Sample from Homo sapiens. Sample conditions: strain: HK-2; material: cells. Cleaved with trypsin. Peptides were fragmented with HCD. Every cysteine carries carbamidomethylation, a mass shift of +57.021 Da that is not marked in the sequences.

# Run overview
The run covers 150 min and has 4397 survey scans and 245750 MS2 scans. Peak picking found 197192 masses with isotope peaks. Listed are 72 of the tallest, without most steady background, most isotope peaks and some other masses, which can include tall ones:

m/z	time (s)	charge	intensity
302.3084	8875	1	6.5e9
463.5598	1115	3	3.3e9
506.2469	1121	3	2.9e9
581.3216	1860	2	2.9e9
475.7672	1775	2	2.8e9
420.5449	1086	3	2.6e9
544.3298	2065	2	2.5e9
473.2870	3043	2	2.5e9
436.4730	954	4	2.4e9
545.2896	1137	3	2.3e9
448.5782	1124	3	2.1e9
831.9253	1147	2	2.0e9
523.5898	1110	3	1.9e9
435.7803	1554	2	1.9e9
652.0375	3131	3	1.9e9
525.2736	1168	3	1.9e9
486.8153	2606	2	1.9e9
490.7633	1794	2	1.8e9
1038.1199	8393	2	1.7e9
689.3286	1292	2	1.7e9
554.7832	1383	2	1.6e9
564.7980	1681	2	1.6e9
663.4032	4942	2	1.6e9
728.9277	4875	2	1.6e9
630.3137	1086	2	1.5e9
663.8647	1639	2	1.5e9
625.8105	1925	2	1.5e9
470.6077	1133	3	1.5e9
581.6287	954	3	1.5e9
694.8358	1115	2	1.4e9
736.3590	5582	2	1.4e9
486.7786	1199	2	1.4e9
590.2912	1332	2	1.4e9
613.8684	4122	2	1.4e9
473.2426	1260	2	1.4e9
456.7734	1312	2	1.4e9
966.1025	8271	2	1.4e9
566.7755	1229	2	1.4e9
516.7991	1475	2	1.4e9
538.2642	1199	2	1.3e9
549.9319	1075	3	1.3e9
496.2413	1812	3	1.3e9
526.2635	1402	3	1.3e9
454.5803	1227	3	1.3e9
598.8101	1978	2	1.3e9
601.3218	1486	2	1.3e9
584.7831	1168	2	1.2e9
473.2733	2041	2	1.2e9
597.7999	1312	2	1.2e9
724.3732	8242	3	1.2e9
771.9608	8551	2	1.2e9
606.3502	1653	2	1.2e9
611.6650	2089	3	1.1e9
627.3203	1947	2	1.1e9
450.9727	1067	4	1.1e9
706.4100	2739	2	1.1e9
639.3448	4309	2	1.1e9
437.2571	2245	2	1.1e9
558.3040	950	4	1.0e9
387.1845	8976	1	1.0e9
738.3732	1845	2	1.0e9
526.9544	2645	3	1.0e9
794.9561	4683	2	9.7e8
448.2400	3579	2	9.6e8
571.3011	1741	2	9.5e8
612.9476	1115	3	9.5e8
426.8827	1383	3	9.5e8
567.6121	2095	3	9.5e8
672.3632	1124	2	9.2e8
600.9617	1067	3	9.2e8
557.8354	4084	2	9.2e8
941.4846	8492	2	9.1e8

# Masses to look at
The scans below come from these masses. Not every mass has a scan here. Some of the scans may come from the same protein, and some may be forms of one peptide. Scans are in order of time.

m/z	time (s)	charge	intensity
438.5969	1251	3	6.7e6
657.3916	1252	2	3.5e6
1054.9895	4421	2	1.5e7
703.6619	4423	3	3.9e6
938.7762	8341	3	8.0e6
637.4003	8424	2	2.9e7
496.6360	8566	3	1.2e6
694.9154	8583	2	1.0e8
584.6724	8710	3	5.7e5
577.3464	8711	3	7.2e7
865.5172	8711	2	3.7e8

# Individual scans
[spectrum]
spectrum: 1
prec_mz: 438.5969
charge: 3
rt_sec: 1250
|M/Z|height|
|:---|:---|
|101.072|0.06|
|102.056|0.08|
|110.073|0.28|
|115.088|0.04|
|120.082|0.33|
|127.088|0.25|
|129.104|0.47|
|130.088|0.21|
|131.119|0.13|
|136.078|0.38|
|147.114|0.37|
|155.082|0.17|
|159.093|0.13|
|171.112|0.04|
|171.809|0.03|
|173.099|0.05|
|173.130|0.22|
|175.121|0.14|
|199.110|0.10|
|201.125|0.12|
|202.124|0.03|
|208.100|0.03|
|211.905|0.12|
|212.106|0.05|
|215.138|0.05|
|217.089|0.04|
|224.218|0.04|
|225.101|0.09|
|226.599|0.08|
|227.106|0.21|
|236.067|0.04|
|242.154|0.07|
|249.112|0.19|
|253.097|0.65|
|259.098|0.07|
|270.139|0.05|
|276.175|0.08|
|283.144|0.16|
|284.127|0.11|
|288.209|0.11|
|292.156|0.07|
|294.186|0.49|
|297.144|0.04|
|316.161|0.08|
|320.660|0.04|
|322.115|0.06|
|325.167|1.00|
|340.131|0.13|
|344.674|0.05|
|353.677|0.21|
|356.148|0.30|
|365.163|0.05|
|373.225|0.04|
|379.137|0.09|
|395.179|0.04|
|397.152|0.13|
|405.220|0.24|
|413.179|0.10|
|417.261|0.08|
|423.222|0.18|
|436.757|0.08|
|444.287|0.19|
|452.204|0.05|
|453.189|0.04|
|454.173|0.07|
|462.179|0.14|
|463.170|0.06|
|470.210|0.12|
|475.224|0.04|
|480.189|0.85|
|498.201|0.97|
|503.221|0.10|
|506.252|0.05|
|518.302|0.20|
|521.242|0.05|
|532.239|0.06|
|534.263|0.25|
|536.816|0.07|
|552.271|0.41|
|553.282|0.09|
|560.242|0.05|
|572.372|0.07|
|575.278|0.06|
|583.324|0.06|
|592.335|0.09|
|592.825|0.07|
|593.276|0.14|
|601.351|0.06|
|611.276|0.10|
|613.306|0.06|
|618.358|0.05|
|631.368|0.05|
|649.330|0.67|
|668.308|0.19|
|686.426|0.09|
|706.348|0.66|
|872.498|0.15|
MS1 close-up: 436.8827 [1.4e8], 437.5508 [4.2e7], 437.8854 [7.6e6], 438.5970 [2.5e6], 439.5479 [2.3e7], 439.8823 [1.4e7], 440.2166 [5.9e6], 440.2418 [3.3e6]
Candidate: LQTVWNKPTVK (confidence 85%)
Protein: Prosaposin (PSAP, P07602)
What each peak is: {"129.104": "y1-H2O", "147.114": "y1", "130.088": "y1-NH3", "444.287": "y4", "872.498": "y7", "159.093": "Imm-W", "686.426": "y6", "592.335": "y10-NH3++", "436.757": "y7++", "572.372": "y5", "242.154": "b2", "536.816": "y9++", "101.072": "Imm-Q"}

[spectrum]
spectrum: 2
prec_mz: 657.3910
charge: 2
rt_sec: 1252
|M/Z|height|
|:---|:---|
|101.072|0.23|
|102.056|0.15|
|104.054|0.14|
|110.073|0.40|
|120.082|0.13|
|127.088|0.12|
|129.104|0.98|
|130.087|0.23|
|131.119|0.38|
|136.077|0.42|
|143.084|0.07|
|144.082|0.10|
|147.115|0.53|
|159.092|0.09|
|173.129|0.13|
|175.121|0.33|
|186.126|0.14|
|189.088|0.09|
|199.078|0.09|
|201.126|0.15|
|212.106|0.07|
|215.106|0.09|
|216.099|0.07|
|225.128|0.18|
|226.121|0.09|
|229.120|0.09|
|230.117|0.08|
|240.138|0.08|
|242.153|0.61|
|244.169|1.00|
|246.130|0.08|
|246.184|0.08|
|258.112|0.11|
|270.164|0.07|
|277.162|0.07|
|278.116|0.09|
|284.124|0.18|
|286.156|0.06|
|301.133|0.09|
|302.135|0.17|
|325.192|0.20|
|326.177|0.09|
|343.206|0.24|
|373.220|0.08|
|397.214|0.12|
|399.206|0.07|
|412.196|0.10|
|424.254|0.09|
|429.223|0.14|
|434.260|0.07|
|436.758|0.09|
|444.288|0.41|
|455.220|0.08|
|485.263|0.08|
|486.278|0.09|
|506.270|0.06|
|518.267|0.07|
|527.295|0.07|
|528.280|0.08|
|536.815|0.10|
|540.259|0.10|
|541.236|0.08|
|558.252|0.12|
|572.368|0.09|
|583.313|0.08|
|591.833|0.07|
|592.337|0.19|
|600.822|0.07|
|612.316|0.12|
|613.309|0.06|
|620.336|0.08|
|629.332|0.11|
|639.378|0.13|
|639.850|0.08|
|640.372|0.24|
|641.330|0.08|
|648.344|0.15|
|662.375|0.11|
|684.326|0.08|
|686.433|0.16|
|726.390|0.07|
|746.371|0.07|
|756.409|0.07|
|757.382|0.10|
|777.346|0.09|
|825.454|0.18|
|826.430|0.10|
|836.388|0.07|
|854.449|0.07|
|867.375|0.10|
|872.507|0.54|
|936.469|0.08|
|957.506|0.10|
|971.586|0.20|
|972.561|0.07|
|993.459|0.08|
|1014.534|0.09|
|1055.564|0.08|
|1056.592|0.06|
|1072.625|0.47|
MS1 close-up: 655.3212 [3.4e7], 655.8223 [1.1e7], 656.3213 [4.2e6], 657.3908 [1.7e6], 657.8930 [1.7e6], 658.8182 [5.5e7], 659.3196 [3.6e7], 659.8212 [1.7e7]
The same neutral mass as scan 1, in a different charge state and at about the same time. Shared peaks include that scan's b2, y1, y4, y6, y7, y7++ and y9++.
Candidate: LQTVWNKPTVK (confidence 99%)
Protein: Prosaposin (PSAP, P07602)
What each peak is: {"129.104": "y1-H2O", "242.153": "b2", "872.507": "y7", "147.115": "y1", "1072.625": "y9", "444.288": "y4", "343.206": "b3", "130.087": "y1-NH3", "101.072": "Imm-Q", "325.192": "b3-H2O", "971.586": "y8", "592.337": "y10-NH3++", "225.128": "b2-NH3", "686.433": "y6", "536.815": "y9++", "436.758": "y7++", "159.092": "Imm-W", "326.177": "b3-NH3", "424.254": "b4-H2O", "246.184": "y2", "591.833": "y10-H2O++"}

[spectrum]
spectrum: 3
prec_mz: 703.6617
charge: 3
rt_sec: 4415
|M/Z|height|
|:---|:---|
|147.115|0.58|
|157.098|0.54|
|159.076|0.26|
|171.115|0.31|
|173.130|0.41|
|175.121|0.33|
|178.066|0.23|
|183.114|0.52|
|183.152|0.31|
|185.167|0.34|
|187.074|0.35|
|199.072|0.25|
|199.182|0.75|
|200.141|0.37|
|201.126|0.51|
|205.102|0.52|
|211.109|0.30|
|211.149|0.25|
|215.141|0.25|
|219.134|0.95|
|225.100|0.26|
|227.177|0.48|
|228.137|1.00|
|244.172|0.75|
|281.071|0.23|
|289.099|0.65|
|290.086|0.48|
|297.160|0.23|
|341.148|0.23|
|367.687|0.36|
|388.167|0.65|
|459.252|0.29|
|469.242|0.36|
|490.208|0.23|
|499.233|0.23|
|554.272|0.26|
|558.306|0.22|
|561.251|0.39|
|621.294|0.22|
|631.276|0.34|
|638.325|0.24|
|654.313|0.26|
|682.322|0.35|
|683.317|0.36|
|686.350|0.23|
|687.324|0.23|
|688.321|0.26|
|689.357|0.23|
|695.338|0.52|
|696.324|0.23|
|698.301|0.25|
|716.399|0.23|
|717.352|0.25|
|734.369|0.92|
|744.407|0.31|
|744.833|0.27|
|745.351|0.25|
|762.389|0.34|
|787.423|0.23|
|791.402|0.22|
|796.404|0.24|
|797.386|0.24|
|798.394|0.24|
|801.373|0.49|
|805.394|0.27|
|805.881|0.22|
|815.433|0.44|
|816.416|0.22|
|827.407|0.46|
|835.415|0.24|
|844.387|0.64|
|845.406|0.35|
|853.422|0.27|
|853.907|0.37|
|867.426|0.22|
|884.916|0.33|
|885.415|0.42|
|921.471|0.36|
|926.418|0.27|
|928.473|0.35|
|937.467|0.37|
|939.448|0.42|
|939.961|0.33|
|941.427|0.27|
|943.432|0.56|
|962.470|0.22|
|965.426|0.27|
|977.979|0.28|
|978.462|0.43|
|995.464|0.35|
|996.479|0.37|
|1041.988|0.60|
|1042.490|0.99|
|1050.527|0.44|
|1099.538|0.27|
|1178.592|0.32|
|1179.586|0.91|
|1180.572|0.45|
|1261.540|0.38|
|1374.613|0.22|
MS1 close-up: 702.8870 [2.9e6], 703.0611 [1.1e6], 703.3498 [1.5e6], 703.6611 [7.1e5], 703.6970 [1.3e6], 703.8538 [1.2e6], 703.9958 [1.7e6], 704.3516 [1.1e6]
Candidate: GEMSRPGEVCSALNLCESL (confidence 85%)
Protein: Prosaposin (PSAP, P07602)
What each peak is: {"219.134": "y2", "844.387": "y15-NH3++", "943.432": "b9", "201.126": "y2-H2O", "801.373": "b15++", "561.251": "b5", "1261.540": "b12", "187.074": "b2", "631.276": "b12++", "744.833": "b14++", "926.418": "b9-NH3", "159.076": "a2", "698.301": "b7-NH3", "1374.613": "b13", "621.294": "y5"}

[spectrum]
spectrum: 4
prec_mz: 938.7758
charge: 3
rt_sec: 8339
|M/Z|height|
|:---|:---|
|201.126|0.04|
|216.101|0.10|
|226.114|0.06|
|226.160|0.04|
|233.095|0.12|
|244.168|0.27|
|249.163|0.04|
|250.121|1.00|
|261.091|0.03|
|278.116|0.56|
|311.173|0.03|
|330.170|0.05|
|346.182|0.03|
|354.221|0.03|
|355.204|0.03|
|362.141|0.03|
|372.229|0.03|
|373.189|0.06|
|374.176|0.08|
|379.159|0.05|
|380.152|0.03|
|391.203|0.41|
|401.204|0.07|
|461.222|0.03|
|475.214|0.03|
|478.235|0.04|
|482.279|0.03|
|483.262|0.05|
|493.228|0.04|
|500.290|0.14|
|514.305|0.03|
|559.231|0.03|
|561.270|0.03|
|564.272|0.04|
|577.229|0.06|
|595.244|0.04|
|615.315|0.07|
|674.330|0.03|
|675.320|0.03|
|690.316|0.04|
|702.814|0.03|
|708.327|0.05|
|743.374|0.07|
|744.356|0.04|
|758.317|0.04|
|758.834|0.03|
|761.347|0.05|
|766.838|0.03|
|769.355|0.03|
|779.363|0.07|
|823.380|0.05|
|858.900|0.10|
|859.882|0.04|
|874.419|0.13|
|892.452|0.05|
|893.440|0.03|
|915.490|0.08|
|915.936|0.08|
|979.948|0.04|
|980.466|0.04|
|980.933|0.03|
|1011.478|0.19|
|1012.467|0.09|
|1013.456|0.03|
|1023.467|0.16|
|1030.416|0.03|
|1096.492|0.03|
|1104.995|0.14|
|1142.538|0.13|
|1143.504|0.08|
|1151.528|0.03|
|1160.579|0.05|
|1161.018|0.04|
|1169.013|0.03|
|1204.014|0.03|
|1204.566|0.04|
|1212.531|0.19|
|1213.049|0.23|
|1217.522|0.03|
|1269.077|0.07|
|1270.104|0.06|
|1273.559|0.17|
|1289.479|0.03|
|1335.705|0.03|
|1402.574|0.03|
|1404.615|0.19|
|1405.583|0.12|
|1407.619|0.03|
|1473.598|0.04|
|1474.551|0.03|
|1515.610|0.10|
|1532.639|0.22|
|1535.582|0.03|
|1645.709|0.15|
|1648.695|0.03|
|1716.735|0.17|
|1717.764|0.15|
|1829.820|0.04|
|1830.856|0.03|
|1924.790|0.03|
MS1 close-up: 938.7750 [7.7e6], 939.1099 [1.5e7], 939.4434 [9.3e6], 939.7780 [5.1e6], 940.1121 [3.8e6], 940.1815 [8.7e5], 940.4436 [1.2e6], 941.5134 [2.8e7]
Candidate: NYISQYSEIAIQMMMHMQDQQPK (confidence 99%)
Protein: a variant or close relative of Prosaposin (PSAP, P07602)
What each peak is: {"250.121": "a2", "278.116": "b2", "391.203": "b3", "244.168": "y2", "1213.049": "b20-H2O++", "1532.639": "y12", "1404.615": "y11", "1212.531": "y20++", "1011.478": "y8", "1273.559": "y10", "1716.735": "y14", "1023.467": "y17++", "1645.709": "y13", "1104.995": "y18++", "500.290": "y4", "874.419": "y7", "1142.538": "y9", "216.101": "internal SQ", "1515.610": "y12-NH3", "858.900": "y14++", "374.176": "b3-NH3", "743.374": "y6", "615.315": "y5", "1269.077": "y21++", "401.204": "internal SEIA", "373.189": "b3-H2O", "823.380": "y13++", "330.170": "internal SEI", "483.262": "y4-NH3", "758.317": "y12-NH3++", "478.235": "b4", "201.126": "internal IS", "1829.820": "y15", "979.948": "y16++", "769.355": "b6", "355.204": "y3-NH3", "766.838": "y12++", "1204.014": "y20-NH3++", "482.279": "y4-H2O", "1169.013": "y19++", "702.814": "y11++", "372.229": "y3", "1151.528": "b10-H2O", "261.091": "b2-NH3", "1096.492": "y18-NH3++"}

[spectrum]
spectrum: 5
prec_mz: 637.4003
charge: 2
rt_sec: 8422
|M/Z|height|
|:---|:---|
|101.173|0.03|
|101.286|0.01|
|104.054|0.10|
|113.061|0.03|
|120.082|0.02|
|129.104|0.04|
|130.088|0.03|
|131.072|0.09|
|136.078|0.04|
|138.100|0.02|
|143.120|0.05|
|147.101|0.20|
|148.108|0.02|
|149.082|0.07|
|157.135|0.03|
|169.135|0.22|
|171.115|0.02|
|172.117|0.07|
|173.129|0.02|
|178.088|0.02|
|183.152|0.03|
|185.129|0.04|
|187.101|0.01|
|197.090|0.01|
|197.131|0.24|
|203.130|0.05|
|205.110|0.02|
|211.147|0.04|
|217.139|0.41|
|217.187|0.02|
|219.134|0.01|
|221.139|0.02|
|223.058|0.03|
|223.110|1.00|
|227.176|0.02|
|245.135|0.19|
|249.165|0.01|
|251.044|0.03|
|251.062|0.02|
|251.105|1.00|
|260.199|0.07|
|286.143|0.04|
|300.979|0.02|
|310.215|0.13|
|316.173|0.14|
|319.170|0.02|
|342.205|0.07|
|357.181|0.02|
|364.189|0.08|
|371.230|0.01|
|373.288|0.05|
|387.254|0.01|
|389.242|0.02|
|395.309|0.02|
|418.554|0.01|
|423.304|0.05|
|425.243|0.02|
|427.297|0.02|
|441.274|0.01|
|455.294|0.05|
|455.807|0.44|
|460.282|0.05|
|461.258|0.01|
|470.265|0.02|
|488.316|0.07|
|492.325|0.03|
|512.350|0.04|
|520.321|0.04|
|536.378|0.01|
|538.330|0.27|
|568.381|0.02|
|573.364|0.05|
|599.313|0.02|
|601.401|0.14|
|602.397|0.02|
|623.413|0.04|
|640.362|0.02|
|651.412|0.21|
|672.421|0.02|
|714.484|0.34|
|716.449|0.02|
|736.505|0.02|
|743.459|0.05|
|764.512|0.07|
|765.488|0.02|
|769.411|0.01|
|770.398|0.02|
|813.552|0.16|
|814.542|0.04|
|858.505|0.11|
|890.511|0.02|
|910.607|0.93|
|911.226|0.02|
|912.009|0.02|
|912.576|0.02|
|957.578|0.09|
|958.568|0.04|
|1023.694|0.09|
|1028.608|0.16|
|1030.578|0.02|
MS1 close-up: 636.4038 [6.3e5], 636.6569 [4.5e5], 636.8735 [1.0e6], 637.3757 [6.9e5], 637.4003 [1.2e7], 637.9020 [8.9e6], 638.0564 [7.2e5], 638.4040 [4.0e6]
Candidate: SYLPVILDIIK (confidence 99%)
Protein: Prosaposin (PSAP, P07602)
What each peak is: {"251.105": "b2", "223.110": "a2", "910.607": "y8", "455.807": "y8++", "714.484": "y6", "538.330": "internal PVILD", "197.131": "internal PV", "169.135": "internal PV-CO", "651.412": "internal PVILDI", "813.552": "y7", "601.401": "y5", "310.215": "internal LPV", "1023.694": "y9", "364.189": "b3", "488.316": "y4", "260.199": "y2", "342.205": "internal ILD", "373.288": "y3", "423.304": "internal LPVI", "455.294": "internal ILDI", "136.078": "Imm-Y", "129.104": "y1-H2O", "512.350": "y9++", "211.147": "internal LP", "183.152": "internal LP-CO", "130.088": "y1-NH3", "227.176": "internal IL", "441.274": "internal VILD"}

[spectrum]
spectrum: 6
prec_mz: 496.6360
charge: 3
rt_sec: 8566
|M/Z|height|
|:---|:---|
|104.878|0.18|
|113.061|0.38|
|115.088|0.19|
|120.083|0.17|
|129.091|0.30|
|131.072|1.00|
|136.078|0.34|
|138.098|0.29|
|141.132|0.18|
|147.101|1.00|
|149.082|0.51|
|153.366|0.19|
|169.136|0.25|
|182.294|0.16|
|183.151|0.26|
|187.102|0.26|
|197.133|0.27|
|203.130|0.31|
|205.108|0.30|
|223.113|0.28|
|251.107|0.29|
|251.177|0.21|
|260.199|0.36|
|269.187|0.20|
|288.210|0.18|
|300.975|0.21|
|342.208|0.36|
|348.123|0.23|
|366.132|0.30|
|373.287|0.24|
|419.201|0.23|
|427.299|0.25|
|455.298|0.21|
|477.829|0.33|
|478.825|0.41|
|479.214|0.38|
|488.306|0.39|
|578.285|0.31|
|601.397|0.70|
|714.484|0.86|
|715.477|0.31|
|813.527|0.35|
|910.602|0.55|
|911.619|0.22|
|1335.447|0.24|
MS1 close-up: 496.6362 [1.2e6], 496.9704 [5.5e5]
Relative to scan 5, this peptide measures about 214.10 Da heavier. The peaks in common include scan 5's y2, y3, y4, y5, y6 and y8. Moved by the same mass: that scan's b3 to 578.285 (b5 here).
Candidate: VDSYLPVILDIIK (confidence 99%)
Protein: Prosaposin (PSAP, P07602)
What each peak is: {"714.484": "y6", "601.397": "y5", "910.602": "y8", "488.306": "y4", "479.214": "internal DSYL", "342.208": "internal ILD", "260.199": "y2", "136.078": "Imm-Y", "578.285": "b5", "366.132": "internal DSY", "373.287": "y3", "348.123": "internal DSY-H2O"}

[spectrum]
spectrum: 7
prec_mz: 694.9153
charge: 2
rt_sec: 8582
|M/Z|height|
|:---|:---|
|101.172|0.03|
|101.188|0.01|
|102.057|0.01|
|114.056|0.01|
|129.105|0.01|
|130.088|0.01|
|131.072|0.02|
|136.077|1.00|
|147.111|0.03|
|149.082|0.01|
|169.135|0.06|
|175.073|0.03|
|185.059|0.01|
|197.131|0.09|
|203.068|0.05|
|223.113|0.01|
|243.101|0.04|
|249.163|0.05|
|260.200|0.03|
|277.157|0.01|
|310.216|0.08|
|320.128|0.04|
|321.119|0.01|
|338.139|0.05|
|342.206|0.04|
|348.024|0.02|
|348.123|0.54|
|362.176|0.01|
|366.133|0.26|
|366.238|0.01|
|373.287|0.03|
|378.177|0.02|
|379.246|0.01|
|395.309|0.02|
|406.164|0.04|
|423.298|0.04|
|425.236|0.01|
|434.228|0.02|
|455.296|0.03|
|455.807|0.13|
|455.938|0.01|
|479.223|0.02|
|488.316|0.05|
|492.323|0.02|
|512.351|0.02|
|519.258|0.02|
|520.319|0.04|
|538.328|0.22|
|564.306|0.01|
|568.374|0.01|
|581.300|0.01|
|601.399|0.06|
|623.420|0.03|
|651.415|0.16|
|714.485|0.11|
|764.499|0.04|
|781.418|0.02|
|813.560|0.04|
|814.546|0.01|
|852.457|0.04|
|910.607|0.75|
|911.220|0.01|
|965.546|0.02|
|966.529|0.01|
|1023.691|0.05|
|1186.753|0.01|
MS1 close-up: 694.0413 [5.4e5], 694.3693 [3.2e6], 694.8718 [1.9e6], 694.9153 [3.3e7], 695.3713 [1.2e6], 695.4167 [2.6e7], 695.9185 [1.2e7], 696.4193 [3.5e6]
Relative to scan 6, the neutral mass is about 99.07 Da lighter. Recurring here: that scan's y2, y3, y4, y5, y6 and y8. Moved by the same mass: scan 6's b5 to 479.223 (b4 here).
Candidate: DSYLPVILDIIK (confidence 99%)
Protein: Prosaposin (PSAP, P07602)
What each peak is: {"136.077": "Imm-Y", "910.607": "y8", "348.123": "b3-H2O", "366.133": "b3", "538.328": "internal PVILD", "651.415": "internal PVILDI", "455.807": "y8++", "714.485": "y6", "197.131": "internal PV", "310.216": "internal LPV", "169.135": "internal PV-CO", "601.399": "y5", "1023.691": "y9", "488.316": "y4", "249.163": "internal YL-CO", "203.068": "b2", "338.139": "a3", "813.560": "y7", "342.206": "internal ILD", "373.287": "y3", "175.073": "a2", "260.200": "y2", "479.223": "b4", "512.351": "y9++", "277.157": "internal YL", "185.059": "b2-H2O", "129.105": "y1-H2O", "1186.753": "y10", "130.088": "y1-NH3"}

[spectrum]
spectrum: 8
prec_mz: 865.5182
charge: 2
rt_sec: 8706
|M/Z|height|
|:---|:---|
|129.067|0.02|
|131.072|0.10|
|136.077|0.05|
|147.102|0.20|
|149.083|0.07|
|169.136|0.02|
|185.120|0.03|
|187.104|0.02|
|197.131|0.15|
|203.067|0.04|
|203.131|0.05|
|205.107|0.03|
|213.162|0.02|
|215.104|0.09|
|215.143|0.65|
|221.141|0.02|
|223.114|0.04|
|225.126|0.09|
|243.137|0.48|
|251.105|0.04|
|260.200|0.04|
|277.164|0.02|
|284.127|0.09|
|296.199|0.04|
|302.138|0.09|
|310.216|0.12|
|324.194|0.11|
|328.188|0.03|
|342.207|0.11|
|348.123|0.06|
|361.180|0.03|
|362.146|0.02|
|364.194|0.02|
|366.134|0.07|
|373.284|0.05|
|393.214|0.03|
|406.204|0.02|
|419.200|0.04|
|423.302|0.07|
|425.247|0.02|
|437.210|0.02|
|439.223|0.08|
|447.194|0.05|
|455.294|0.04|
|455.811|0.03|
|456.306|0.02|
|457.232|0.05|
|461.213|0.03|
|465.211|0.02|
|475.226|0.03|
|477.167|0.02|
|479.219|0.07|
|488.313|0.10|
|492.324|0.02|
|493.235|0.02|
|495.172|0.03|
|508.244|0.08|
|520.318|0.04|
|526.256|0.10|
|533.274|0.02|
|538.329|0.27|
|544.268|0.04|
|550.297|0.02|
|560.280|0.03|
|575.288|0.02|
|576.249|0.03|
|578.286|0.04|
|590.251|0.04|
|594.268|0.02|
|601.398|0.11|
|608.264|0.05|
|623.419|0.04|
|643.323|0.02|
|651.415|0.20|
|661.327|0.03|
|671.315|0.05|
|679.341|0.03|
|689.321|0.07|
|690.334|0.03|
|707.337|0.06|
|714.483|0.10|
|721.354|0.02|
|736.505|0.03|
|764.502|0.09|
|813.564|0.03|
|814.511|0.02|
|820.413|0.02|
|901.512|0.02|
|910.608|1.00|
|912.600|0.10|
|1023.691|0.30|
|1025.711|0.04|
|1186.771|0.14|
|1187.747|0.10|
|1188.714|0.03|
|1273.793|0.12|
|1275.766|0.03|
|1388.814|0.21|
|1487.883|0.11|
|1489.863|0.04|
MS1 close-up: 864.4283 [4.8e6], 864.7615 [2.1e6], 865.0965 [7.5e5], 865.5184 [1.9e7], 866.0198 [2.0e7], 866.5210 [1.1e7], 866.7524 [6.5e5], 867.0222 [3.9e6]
Against scan 6, this peptide measures about 242.14 Da heavier. Shared peaks include scan 6's y2, y3, y4, y5, y6 and y8. Moved by the same mass: scan 6's b5 to 820.413 (b7 here).
Candidate: EIVDSYLPVILDIIK (confidence 99%)
Protein: Prosaposin (PSAP, P07602)
What each peak is: {"910.608": "y8", "215.143": "a2", "243.137": "b2", "1023.691": "y9", "538.329": "internal PVILD", "1388.814": "y12", "651.415": "internal PVILDI", "197.131": "internal PV", "1186.771": "y10", "310.216": "internal LPV", "1273.793": "y11", "324.194": "b3-H2O", "601.398": "y5", "1487.883": "y13", "342.207": "b3", "488.313": "y4", "526.256": "b5-H2O", "714.483": "y6", "302.138": "internal VDS", "215.104": "internal VD", "284.127": "internal VDS-H2O", "225.126": "b2-H2O", "439.223": "b4-H2O", "479.219": "internal DSYL", "366.134": "internal DSY", "689.321": "b6-H2O", "423.302": "internal LPVI", "348.123": "internal DSY-H2O", "707.337": "b6", "457.232": "b4", "136.077": "Imm-Y", "373.284": "y3", "260.200": "y2", "251.105": "internal SY", "455.294": "internal ILDI", "544.268": "b5", "203.067": "internal DS", "455.811": "y8++", "328.188": "internal IVD", "679.341": "a6", "813.564": "y7", "169.136": "internal PV-CO", "213.162": "internal IV", "820.413": "b7"}

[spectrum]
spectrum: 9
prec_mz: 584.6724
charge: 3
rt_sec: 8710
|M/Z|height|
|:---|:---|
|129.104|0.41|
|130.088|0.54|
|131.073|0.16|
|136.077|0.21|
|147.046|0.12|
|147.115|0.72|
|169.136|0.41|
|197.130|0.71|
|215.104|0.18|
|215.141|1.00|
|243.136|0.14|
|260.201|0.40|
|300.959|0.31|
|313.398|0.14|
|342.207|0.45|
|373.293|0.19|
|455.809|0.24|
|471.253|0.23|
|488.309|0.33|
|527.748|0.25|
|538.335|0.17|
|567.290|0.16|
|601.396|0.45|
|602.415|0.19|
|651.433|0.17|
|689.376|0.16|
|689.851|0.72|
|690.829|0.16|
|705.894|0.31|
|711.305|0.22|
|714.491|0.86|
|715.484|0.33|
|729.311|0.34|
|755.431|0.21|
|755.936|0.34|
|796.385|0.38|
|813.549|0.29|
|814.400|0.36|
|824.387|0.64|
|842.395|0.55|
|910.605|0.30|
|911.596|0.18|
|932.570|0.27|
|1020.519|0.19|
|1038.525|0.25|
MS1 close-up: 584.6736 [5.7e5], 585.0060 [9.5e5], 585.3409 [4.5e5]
Against scan 8, this peptide measures about 21.97 Da heavier. Shared peaks include scan 8's b3, y2, y4, y5, y6, y7, y8 and y8++. Moved by the same mass: that scan's b6 to 729.311, b7 to 842.395.
Candidate: EIVDSYLPVILDIIK with a sodium ion in place of a proton (+21.982 Da) (unlocalised) (confidence 90%)
Protein: Prosaposin (PSAP, P07602)
What each peak is: {"215.141": "a2", "714.491": "y6", "147.115": "y1", "197.130": "internal PV", "824.387": "b7-H2O", "842.395": "b7", "130.088": "y1-NH3", "342.207": "b3", "601.396": "y5", "129.104": "y1-H2O", "169.136": "internal PV-CO", "260.201": "y2", "814.400": "a7", "755.936": "y13++ isotope", "729.311": "b6", "488.309": "y4", "705.894": "y12++", "910.605": "y8", "813.549": "y7", "1038.525": "b9", "455.809": "y8++", "711.305": "b6-H2O", "755.431": "y13++", "136.077": "Imm-Y", "1020.519": "b9-H2O", "243.136": "b2"}

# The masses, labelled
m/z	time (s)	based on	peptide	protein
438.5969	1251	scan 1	LQTVWNKPTVK	PSAP
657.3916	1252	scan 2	LQTVWNKPTVK	PSAP
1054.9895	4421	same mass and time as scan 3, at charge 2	GEMSRPGEVCSALNLCESL	PSAP
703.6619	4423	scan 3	GEMSRPGEVCSALNLCESL	PSAP
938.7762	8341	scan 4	NYISQYSEIAIQMMMHMQDQQPK	a variant or close relative of PSAP
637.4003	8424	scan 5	SYLPVILDIIK	PSAP
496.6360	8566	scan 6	VDSYLPVILDIIK	PSAP
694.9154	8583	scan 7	DSYLPVILDIIK	PSAP
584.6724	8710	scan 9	EIVDSYLPVILDIIK + a sodium ion in place of a proton (+21.982 Da) (site open)	PSAP
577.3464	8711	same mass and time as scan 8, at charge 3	EIVDSYLPVILDIIK	PSAP
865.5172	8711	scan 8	EIVDSYLPVILDIIK	PSAP

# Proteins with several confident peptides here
- Scans 1, 2, 3, 4, 5, 6, 7, 8 and 9: 7 peptides of Prosaposin (PSAP, P07602) or of its close relatives.